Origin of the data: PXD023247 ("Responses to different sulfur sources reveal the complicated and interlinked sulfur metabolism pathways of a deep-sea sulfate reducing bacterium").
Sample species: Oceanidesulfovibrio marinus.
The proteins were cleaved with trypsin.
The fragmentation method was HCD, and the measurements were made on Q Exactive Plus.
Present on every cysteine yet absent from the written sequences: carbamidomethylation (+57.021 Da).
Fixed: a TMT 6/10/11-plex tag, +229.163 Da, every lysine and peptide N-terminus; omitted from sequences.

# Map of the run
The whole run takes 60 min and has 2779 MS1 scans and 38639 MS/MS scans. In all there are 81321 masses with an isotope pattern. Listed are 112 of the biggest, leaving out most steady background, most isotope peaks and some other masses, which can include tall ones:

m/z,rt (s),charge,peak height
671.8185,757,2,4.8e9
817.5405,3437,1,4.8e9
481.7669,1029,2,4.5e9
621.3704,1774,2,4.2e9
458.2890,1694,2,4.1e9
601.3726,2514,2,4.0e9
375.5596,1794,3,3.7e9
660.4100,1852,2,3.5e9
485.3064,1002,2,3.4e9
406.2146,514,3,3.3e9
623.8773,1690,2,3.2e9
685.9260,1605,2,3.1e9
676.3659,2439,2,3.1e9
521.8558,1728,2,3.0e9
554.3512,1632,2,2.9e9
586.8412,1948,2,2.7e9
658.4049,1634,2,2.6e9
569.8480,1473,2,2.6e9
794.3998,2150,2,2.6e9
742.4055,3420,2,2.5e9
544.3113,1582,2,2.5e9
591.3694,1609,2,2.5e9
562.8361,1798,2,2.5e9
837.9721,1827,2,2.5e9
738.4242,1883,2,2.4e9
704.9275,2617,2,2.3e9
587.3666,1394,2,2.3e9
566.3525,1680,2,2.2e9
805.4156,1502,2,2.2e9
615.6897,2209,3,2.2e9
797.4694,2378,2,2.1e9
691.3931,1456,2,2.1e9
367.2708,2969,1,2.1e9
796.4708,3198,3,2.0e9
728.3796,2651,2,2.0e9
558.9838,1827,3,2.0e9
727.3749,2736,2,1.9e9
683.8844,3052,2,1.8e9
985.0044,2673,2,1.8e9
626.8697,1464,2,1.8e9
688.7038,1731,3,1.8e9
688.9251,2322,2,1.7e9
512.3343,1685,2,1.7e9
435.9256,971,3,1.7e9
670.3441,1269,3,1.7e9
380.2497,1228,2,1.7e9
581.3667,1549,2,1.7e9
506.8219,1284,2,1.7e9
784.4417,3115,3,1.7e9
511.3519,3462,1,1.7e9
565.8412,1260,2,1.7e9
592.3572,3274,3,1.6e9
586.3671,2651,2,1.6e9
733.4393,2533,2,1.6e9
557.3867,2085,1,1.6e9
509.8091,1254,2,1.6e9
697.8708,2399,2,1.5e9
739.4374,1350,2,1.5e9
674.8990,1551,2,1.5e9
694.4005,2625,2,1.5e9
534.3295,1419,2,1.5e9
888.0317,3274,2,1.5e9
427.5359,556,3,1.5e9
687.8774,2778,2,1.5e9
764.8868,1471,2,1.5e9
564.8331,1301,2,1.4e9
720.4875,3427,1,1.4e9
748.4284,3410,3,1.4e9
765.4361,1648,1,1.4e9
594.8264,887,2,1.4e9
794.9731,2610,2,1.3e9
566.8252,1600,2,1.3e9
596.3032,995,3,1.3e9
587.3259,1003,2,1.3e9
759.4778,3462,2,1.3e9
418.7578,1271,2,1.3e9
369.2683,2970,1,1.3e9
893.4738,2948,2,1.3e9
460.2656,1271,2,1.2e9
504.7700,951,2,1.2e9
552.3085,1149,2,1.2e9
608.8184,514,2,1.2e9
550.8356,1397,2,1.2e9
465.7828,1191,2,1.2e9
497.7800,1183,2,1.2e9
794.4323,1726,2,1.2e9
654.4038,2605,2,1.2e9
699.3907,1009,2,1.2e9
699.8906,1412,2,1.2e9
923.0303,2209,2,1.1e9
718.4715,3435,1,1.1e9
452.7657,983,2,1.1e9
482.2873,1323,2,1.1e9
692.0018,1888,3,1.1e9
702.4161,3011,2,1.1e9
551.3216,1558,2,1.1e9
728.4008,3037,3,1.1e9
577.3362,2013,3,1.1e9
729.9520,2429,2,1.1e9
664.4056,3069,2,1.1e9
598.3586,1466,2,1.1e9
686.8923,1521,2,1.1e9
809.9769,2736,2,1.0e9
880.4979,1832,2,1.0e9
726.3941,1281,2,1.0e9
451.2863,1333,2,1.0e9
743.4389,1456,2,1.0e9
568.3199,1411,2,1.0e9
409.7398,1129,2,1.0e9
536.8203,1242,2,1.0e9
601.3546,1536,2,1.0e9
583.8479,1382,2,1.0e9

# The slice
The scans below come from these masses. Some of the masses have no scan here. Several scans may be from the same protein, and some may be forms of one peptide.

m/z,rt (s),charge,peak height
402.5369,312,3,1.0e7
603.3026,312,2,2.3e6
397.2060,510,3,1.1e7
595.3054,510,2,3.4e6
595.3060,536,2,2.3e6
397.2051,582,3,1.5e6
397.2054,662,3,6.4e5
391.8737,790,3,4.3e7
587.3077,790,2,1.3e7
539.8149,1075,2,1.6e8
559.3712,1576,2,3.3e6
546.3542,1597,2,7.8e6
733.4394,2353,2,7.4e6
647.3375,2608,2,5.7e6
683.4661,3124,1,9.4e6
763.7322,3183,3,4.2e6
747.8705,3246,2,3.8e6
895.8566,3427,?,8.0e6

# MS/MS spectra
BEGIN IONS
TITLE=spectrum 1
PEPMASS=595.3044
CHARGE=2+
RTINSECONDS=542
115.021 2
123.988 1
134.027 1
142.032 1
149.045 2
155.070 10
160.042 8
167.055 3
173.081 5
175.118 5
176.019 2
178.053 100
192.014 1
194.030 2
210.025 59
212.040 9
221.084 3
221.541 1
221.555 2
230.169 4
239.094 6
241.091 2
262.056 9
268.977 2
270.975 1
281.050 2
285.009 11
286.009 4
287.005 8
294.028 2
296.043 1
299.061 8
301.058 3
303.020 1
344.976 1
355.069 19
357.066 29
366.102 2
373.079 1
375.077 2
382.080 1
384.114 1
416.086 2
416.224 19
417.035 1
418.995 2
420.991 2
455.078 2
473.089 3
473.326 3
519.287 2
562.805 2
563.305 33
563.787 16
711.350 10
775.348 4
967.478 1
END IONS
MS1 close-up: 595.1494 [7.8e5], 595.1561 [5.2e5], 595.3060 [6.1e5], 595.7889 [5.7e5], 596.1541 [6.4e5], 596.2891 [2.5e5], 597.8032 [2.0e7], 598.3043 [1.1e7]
Rank 1: HEAAMM[Oxidation]VR
Probability: 0.35
Next best: HEAAM[Oxidation]MVR - 0.25; other - 0.40
Too few site-determining ions to place the modification firmly.
Source protein: Ribonuclease Y (rny, A0A6P1ZJR1), if the peptide is right
Marked peaks (first sequence): y1 at 175.12, cleaved tag at 230.17, prec-CH4SO^2 at 563.31

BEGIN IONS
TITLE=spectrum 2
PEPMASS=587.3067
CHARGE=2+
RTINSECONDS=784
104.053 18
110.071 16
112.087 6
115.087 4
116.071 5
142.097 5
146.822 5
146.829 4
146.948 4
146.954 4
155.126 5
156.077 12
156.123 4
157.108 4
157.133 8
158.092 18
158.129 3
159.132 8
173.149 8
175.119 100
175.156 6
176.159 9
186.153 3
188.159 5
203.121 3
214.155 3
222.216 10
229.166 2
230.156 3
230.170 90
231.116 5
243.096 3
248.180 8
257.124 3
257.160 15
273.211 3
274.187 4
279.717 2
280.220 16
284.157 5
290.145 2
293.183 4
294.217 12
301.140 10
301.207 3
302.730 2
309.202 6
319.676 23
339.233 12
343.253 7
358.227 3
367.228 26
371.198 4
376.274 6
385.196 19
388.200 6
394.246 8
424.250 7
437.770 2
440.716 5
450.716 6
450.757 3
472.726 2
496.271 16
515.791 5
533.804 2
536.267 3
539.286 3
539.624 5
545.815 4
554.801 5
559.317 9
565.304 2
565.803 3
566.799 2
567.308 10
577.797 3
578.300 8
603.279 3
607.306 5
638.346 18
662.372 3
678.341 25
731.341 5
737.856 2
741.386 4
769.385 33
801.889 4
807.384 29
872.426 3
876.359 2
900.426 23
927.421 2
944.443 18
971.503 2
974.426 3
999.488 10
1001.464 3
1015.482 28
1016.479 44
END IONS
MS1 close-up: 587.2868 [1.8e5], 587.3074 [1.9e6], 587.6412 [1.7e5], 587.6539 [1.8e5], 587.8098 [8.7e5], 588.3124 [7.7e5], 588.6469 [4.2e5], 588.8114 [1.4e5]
Rank 1: HEAAMMVR
Probability: 0.99
Source protein: Ribonuclease Y (rny, A0A6P1ZJR1)
Marked peaks: Imm-M at 104.05, Imm-H at 110.07, Imm-R-NH3 at 112.09, y1-H2O at 157.11, y1-NH3 at 158.09, y1 at 175.12, internal MV-CO at 203.12, cleaved tag at 230.17, internal MV at 231.12, y2-NH3 at 257.16, y2 at 274.19, b4^2 at 319.68, a1 at 339.23, b1 at 367.23, b5^2 at 385.20, y3-NH3 at 388.20, b6^2 at 450.72, b2 at 496.27, y4 at 536.27, b3 at 567.31, prec-H2O^2 at 578.30, y5 at 607.31, b4 at 638.35, y6 at 678.34, a5 at 741.39, b5 at 769.39, y7 at 807.38, a6 at 872.43, b6 at 900.43, a7 at 971.50, b7 at 999.49

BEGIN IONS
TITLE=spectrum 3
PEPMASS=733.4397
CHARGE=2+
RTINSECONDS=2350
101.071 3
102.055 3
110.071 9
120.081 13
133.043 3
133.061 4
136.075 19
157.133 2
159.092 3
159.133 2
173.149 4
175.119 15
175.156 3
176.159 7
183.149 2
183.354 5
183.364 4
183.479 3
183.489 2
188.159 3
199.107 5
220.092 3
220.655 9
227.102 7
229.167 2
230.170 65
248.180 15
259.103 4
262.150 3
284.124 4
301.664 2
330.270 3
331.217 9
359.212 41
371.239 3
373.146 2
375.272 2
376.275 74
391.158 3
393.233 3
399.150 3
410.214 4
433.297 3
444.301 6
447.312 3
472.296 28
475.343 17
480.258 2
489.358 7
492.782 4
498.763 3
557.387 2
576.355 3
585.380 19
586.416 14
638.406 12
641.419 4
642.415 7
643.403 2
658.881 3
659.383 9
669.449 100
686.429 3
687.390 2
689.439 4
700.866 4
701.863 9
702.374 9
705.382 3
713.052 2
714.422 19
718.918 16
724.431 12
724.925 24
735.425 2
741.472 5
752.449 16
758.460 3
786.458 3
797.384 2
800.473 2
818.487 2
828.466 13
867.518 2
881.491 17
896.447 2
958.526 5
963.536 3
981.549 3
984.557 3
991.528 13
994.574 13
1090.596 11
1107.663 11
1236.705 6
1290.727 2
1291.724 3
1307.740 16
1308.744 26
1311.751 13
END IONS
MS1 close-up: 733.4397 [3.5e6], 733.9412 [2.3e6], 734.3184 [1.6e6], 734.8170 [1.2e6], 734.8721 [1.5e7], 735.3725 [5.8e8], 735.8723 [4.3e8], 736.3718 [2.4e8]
Rank 1: ELLENYVK
Probability: 0.99
Source protein: Ribonuclease Y (rny, A0A6P1ZJR1)
Marked peaks: Imm-E at 102.06, Imm-Y at 136.08, cleaved tag at 230.17, a1 at 331.22, b1 at 359.21, y1 at 376.28, a2 at 444.30, b2 at 472.30, y2 at 475.34, a3 at 557.39, b3 at 585.38, y3 at 638.41, a4 at 686.43, b4 at 714.42, prec-H2O^2 at 724.43, prec-NH3^2 at 724.93, y4-NH3 at 735.43, y4 at 752.45, a5 at 800.47, b5 at 828.47, y5 at 881.49, a6 at 963.54, b6 at 991.53, y6 at 994.57, b7 at 1090.60, y7 at 1107.66

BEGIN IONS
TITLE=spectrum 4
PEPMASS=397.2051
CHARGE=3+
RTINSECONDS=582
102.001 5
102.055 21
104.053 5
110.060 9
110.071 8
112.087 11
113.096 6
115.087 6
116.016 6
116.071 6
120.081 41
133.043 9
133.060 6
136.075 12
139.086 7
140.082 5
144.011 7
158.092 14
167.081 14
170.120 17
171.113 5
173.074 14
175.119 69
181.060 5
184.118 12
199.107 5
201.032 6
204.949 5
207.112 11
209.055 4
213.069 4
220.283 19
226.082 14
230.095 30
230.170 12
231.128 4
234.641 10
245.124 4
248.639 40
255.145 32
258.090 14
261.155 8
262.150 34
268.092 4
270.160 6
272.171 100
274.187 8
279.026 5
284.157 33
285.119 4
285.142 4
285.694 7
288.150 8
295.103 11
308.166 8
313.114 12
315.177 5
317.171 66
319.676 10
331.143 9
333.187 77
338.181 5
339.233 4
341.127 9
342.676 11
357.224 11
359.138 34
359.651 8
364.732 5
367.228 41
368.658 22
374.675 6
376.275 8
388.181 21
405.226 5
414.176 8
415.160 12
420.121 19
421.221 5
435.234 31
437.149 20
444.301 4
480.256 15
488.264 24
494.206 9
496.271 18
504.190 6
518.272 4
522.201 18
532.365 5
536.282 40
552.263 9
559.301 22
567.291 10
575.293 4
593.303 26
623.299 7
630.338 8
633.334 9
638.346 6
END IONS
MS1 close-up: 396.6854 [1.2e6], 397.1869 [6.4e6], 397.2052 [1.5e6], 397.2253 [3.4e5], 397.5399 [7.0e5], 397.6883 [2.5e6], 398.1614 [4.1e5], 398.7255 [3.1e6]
Against scan 2, this peptide measures about 15.99 Da heavier. Recurring here: scan 2's b1, b2, b4, b4^2, y1 and y2. Shifted by that mass: scan 2's y4 to 552.26, y5 to 623.30.
Rank 1: HEAAMM[Oxidation]VR
Probability: 0.50
Next best: HEAAM[Oxidation]MVR - 0.45
Too few site-determining ions to place the modification firmly.
Source protein: Ribonuclease Y (rny, A0A6P1ZJR1)
Marked peaks (first sequence): Imm-E at 102.06, Imm-M at 104.05, Imm-H at 110.07, Imm-R-NH3 at 112.09, y1-NH3 at 158.09, y1 at 175.12, b1^2 at 184.12, cleaved tag at 230.17, b2^2 at 248.64, y2 at 274.19, b3^2 at 284.16, b4^2 at 319.68, a1 at 339.23, y3-CH4SO at 357.22, b1 at 367.23, y3 at 421.22, y4-CH4SO at 488.26, b2 at 496.27, y4 at 552.26, y5-CH4SO at 559.30, y5 at 623.30, y6-CH4SO at 630.34, b4 at 638.35

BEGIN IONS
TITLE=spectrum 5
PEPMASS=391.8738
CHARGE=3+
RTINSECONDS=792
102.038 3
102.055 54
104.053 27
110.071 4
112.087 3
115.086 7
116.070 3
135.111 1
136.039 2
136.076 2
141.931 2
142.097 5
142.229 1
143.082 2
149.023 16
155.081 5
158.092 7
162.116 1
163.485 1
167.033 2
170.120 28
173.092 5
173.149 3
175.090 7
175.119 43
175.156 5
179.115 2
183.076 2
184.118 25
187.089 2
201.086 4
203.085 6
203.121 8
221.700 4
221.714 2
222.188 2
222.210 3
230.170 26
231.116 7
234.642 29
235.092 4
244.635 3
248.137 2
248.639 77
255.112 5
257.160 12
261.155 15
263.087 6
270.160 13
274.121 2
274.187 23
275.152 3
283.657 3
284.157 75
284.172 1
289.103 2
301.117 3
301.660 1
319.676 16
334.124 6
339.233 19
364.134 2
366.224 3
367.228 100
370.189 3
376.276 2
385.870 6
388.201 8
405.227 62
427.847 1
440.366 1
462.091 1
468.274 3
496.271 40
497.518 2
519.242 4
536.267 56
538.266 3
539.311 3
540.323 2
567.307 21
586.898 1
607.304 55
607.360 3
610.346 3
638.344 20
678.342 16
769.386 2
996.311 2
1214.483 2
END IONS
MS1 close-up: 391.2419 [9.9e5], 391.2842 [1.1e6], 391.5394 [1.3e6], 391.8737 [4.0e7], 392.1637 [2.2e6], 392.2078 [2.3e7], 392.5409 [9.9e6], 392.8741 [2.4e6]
The same neutral mass as scan 2, in a different charge state and at about the same time. The peaks in common include that scan's b4, b4^2, b5, y1, y2, y4, y5 and y6.
Rank 1: HEAAMMVR
Probability: 0.99
Source protein: Ribonuclease Y (rny, A0A6P1ZJR1)
Marked peaks: Imm-E at 102.06, Imm-M at 104.05, Imm-H at 110.07, Imm-R-NH3 at 112.09, internal AA-CO at 115.09, internal AA at 143.08, y1-NH3 at 158.09, internal EA-CO at 173.09, internal AM-CO at 175.09, y1 at 175.12, internal EA-H2O at 183.08, b1^2 at 184.12, internal EA at 201.09, internal AM at 203.09, internal MV-CO at 203.12, cleaved tag at 230.17, internal MV at 231.12, internal MM-CO at 235.09, b2^2 at 248.64, y2-NH3 at 257.16, internal MM at 263.09, internal AAM at 274.12, y2 at 274.19, b3-H2O^2 at 275.15, b3^2 at 284.16, b4^2 at 319.68, internal AMM at 334.12, a1 at 339.23, b1 at 367.23, prec-H2O^3 at 385.87, y3-NH3 at 388.20, y3 at 405.23, a2 at 468.27, b2 at 496.27, y4-NH3 at 519.24, y4 at 536.27, a3 at 539.31, b3 at 567.31, y5 at 607.30, a4 at 610.35, b4 at 638.34, y6 at 678.34, b5 at 769.39

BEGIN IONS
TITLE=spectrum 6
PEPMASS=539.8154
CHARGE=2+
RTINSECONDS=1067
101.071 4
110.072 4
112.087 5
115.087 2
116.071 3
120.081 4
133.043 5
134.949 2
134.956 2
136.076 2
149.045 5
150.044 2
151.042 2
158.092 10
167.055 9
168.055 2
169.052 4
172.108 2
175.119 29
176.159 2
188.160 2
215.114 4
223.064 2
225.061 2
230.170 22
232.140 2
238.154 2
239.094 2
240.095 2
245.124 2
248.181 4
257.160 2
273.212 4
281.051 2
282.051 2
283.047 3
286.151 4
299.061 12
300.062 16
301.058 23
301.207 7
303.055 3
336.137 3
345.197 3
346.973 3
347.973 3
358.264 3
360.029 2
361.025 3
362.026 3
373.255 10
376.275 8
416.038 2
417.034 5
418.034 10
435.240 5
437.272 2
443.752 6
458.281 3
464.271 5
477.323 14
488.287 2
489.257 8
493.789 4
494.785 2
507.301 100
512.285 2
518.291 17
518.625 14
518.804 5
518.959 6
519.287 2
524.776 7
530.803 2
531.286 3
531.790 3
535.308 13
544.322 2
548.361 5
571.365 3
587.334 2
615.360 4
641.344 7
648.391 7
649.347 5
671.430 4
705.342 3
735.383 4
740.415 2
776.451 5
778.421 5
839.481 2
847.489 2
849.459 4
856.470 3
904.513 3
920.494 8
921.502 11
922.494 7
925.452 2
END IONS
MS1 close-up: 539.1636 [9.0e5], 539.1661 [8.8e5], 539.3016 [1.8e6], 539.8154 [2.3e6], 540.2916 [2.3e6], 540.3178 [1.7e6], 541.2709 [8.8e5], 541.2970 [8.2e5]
Rank 1: AYAIQAGR
Probability: 0.99
Source protein: Ribonuclease Y (rny, A0A6P1ZJR1)
Marked peaks: Imm-Q at 101.07, Imm-R-NH3 at 112.09, Imm-Y at 136.08, y1-NH3 at 158.09, y1 at 175.12, y2-NH3 at 215.11, cleaved tag at 230.17, y2 at 232.14, a1 at 273.21, y3-NH3 at 286.15, b1 at 301.21, b2 at 464.27, prec-H2O^2 at 530.80, b3 at 535.31, y5 at 544.32, y6 at 615.36, b4 at 648.39, b5 at 776.45, y7 at 778.42, b6 at 847.49, b7 at 904.51

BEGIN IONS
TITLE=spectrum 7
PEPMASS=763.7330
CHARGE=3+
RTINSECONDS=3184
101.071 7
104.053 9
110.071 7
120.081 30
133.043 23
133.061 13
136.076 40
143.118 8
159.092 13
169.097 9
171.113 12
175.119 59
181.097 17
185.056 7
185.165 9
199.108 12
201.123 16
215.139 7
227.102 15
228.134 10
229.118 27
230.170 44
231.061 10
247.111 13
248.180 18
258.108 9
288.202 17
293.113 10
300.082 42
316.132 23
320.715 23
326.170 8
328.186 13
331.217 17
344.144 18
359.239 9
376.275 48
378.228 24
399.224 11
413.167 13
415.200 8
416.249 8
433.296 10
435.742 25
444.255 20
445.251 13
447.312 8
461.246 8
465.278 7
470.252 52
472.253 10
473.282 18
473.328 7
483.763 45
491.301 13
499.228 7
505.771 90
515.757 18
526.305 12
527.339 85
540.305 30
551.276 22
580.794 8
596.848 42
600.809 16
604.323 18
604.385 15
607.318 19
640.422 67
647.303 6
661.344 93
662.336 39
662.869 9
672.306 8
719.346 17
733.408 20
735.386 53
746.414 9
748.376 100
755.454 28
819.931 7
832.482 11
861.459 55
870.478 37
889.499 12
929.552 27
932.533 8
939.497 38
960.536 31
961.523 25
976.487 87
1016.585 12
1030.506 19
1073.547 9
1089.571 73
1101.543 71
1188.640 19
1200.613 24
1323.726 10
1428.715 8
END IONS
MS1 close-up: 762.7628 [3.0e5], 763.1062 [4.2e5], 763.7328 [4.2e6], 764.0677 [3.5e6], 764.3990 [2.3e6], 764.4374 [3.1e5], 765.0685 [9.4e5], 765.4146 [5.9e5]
Rank 1: TPVLDDCAVLDLSGMNAIR
Probability: 0.99
Source protein: FAD-binding oxidoreductase (E8L03_03070, A0ABX6NBJ7)
Marked peaks: Imm-M at 104.05, Imm-C(cam) at 133.04, y1 at 175.12, cleaved tag at 230.17, y2 at 288.20, internal VLD at 328.19, b1 at 331.22, internal LDD at 344.14, y3 at 359.24, internal AVLD at 399.22, y4 at 473.28, b3 at 527.34, y5 at 604.32, b4 at 640.42, y6 at 661.34, y7 at 748.38, b5 at 755.45, y8 at 861.46, b6 at 870.48, y9 at 976.49, b7 at 1030.51, a8 at 1073.55, y10 at 1089.57, b8 at 1101.54, y11 at 1188.64, b9 at 1200.61, b11 at 1428.72
Probably mixed in: FAAVDVGAPTLSPEVLDK, charge 3, m/z 763.11; its peaks: y1 at 376.28, y2 at 491.30, y3 at 604.39, b5 at 733.41, b7 at 889.50, y6 at 929.55, b8 at 960.54, y7 at 1016.59

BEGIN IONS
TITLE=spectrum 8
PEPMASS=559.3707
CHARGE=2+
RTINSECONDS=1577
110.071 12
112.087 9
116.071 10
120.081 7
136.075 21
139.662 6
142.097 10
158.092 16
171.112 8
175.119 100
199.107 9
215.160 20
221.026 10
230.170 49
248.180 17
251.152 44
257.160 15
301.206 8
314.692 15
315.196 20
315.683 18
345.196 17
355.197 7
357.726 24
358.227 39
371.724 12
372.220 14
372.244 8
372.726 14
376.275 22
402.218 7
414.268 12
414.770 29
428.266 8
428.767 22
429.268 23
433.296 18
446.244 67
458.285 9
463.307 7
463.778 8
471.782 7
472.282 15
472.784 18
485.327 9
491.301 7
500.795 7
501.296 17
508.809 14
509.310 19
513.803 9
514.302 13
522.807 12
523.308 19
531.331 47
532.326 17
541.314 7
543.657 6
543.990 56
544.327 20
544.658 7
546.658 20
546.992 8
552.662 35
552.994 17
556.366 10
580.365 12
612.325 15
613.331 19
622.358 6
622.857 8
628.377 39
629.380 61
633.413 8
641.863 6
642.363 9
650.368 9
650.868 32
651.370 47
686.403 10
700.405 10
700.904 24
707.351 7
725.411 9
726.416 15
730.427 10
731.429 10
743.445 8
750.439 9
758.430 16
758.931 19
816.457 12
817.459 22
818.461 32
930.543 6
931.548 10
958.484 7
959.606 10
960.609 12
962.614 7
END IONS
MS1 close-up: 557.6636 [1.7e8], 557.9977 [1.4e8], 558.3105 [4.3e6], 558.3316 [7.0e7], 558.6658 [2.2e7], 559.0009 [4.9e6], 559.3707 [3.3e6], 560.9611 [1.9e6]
Rank 1: AALAVSK
Probability: 0.90
Source protein: Deoxyribodipyrimidine photo-lyase (E8L03_13635, A0ABX6NH77)
Marked peaks: cleaved tag at 230.17, b1 at 301.21, b2 at 372.24, y1 at 376.28, y2 at 463.31, b3 at 485.33, b4 at 556.37, y4 at 633.41

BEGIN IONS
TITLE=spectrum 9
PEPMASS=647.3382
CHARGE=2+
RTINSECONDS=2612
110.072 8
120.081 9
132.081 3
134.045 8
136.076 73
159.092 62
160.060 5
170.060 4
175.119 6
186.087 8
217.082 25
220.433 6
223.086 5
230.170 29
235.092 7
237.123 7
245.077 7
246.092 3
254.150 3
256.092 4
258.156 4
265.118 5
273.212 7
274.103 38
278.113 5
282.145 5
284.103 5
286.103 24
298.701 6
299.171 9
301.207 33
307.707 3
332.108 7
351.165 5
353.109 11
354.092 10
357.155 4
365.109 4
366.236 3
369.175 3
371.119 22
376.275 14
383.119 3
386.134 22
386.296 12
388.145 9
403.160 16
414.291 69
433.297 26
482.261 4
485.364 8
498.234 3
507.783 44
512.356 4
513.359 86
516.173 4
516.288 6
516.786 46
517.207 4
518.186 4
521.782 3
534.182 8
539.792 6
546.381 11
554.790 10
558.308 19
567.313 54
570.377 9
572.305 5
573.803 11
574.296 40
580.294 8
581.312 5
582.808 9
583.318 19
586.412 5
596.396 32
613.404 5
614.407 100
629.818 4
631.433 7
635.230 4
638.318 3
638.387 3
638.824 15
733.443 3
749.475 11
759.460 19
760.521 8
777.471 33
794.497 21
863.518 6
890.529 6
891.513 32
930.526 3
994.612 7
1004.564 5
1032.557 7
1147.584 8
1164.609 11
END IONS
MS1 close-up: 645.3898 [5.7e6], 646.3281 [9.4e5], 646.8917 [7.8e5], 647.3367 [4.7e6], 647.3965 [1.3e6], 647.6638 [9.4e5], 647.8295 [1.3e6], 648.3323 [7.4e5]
Rank 1: none found

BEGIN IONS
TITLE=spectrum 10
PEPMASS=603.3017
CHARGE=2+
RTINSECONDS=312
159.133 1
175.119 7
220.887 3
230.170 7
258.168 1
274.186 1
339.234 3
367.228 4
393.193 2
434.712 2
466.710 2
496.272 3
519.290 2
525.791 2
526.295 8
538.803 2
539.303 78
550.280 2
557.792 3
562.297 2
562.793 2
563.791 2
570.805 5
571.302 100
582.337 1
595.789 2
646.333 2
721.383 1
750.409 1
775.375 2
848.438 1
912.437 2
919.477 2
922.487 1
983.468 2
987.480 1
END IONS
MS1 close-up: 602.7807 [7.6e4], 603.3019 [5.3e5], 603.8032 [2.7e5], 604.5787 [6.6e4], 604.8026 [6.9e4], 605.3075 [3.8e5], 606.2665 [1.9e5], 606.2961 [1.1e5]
Against scan 5, the neutral mass is about 31.99 Da heavier. Shared peaks include scan 5's b1, b2, y1 and y2.
Rank 1: HEAAM[Oxidation]M[Oxidation]VR
Probability: 0.99
Source protein: Ribonuclease Y (rny, A0A6P1ZJR1)
Marked peaks: y1 at 175.12, cleaved tag at 230.17, y2 at 274.19, a1 at 339.23, b1 at 367.23, b5^2 at 393.19, b6^2 at 466.71, b2 at 496.27, prec-CH4SO^2 at 571.30, y6-CH4SO at 646.33, b5-CH4SO at 721.38, y7-CH4SO at 775.38

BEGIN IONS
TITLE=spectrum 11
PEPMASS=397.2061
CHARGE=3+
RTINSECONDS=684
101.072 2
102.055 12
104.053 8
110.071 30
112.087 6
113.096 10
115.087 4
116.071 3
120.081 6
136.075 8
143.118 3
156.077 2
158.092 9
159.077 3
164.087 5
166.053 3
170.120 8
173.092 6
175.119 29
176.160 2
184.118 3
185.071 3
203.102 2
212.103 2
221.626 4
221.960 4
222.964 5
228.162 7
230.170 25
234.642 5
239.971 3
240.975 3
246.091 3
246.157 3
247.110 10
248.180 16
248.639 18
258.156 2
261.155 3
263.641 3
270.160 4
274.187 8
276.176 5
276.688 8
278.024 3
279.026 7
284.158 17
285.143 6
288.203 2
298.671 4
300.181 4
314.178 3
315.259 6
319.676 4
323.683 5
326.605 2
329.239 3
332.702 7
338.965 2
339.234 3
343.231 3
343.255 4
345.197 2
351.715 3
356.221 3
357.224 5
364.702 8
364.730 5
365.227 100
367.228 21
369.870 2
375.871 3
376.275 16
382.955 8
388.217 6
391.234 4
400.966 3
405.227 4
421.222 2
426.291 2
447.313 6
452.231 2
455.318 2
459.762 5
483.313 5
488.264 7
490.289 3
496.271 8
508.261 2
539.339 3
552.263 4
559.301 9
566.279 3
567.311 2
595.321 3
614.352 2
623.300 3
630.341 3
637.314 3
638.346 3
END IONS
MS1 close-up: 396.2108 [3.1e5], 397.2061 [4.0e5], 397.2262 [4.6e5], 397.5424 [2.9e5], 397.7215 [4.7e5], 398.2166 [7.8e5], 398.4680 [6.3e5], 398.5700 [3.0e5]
Compared with scan 10, this peptide measures about 15.99 Da lighter. Recurring here: scan 10's b1, b2, y1 and y2.
Rank 1: HEAAM[Oxidation]MVR
Probability: 0.50
Next best: HEAAMM[Oxidation]VR - 0.45
Too few site-determining ions to place the modification firmly.
Source protein: Ribonuclease Y (rny, A0A6P1ZJR1)
Marked peaks (first sequence): Imm-E at 102.06, Imm-M at 104.05, Imm-H at 110.07, Imm-R-NH3 at 112.09, y1-NH3 at 158.09, y1 at 175.12, b1^2 at 184.12, cleaved tag at 230.17, b2^2 at 248.64, y2 at 274.19, b3^2 at 284.16, b4^2 at 319.68, a1 at 339.23, b1 at 367.23, prec-CH4SO^3 at 375.87, y3 at 405.23, y4-CH4SO at 488.26, b2 at 496.27, y4 at 552.26, y5-CH4SO at 559.30, b3 at 567.31, y5 at 623.30, y6-CH4SO at 630.34, b4 at 638.35

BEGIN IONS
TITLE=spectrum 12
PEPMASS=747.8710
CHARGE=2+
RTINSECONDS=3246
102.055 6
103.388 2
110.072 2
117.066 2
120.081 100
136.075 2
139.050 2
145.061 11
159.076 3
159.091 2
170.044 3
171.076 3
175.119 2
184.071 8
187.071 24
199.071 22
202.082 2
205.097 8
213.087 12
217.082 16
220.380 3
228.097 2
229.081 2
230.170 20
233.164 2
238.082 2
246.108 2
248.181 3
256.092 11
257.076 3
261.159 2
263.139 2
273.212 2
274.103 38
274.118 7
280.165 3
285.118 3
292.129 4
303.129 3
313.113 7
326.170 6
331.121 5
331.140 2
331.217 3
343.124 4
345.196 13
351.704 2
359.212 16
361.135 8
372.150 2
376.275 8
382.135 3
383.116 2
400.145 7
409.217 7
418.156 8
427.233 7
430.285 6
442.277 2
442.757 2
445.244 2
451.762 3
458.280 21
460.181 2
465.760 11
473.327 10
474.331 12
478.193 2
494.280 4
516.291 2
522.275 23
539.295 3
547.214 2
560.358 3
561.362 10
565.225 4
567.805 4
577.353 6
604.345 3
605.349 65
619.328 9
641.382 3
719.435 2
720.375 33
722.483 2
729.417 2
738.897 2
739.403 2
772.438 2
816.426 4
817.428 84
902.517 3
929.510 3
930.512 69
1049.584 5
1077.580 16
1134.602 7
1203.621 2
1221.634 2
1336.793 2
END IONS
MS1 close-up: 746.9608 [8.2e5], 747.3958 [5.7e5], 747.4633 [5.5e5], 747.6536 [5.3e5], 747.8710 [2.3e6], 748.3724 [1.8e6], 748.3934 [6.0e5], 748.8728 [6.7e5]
Rank 1: none found

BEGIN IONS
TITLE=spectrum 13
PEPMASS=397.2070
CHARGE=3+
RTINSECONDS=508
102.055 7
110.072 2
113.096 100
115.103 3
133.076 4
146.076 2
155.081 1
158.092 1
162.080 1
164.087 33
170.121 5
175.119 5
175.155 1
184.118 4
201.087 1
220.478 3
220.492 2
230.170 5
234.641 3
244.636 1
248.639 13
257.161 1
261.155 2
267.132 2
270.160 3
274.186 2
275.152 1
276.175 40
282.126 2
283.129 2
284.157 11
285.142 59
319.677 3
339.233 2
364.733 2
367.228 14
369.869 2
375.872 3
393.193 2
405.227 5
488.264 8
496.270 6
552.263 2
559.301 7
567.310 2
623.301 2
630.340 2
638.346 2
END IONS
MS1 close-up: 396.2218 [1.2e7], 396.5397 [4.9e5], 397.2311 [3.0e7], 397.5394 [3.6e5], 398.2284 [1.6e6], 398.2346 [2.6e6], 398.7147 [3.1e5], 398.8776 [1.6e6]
Relative to scan 10, the neutral mass is about 15.99 Da lighter. Shared peaks include that scan's b1, b2, b5^2, y1 and y2.
Rank 1: HEAAM[Oxidation]MVR
Probability: 0.98
Source protein: Ribonuclease Y (rny, A0A6P1ZJR1)
Marked peaks: Imm-E at 102.06, Imm-H at 110.07, y1-NH3 at 158.09, y1 at 175.12, b1^2 at 184.12, cleaved tag at 230.17, b2^2 at 248.64, y2-NH3 at 257.16, y2 at 274.19, b3-H2O^2 at 275.15, b3^2 at 284.16, b4^2 at 319.68, a1 at 339.23, b1 at 367.23, prec-CH4SO^3 at 375.87, b5^2 at 393.19, y3 at 405.23, y4-CH4SO at 488.26, b2 at 496.27, y4 at 552.26, y5-CH4SO at 559.30, b3 at 567.31, y5 at 623.30, y6-CH4SO at 630.34, b4 at 638.35

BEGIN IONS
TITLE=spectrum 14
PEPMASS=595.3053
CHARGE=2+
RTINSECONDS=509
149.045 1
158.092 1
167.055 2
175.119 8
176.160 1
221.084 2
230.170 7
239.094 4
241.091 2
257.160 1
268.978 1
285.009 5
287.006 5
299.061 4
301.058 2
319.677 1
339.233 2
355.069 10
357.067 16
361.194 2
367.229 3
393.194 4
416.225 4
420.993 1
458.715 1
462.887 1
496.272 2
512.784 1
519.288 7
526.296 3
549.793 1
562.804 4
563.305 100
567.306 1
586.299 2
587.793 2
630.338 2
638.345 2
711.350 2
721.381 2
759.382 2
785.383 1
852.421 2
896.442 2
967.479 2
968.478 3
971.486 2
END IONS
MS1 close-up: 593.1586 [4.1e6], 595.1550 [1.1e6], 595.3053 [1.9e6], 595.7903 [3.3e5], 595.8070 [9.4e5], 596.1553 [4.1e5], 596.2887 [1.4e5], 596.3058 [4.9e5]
Same neutral mass as scan 13, at another charge and at about the same time. The peaks in common include scan 13's b1, b2, b3, b4, b4^2, b5^2 and y1.
Rank 1: HEAAM[Oxidation]MVR
Probability: 0.90
Source protein: Ribonuclease Y (rny, A0A6P1ZJR1)
Marked peaks: y1-NH3 at 158.09, y1 at 175.12, cleaved tag at 230.17, y2-NH3 at 257.16, b4^2 at 319.68, a1 at 339.23, b1 at 367.23, b5^2 at 393.19, b6^2 at 458.72, b2 at 496.27, prec-CH4SO^2 at 563.31, b3 at 567.31, prec-H2O^2 at 586.30, y6-CH4SO at 630.34, b4 at 638.35, b5-CH4SO at 721.38, y7-CH4SO at 759.38, b5 at 785.38, b6-CH4SO at 852.42

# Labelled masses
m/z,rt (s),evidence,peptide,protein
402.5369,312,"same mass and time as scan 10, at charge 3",HEAAM[Oxidation]M[Oxidation]VR,rny
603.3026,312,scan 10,HEAAM[Oxidation]M[Oxidation]VR,rny
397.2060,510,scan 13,HEAAM[Oxidation]MVR,rny
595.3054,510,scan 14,HEAAM[Oxidation]MVR,rny
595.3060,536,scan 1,HEAAMM[Oxidation]VR (only a guess),"rny, if the peptide is right"
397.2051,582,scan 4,HEAAMM[Oxidation]VR (site uncertain),rny
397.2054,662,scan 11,HEAAM[Oxidation]MVR (site uncertain),rny
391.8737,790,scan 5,HEAAMMVR,rny
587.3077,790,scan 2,HEAAMMVR,rny
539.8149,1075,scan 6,AYAIQAGR,rny
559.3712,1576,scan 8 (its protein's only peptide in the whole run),AALAVSK,Deoxyribodipyrimidine photo-lyase (A0ABX6NH77) (rests on one peptide)
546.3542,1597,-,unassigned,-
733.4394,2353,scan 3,ELLENYVK,rny
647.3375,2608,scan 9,unassigned,-
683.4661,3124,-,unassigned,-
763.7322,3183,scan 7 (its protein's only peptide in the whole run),TPVLDDCAVLDLSGMNAIR,FAD-binding oxidoreductase (A0ABX6NBJ7) (rests on one peptide)
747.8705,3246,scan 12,unassigned,-
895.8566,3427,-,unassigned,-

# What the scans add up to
- Scans 2, 3, 4, 5, 6, 10, 11, 13 and 14: 3 peptides of Ribonuclease Y (rny, A0A6P1ZJR1). These scans cover residues 169-176, 436-443 and 461-468 of its 520 residues. Scan 1 may belong here too.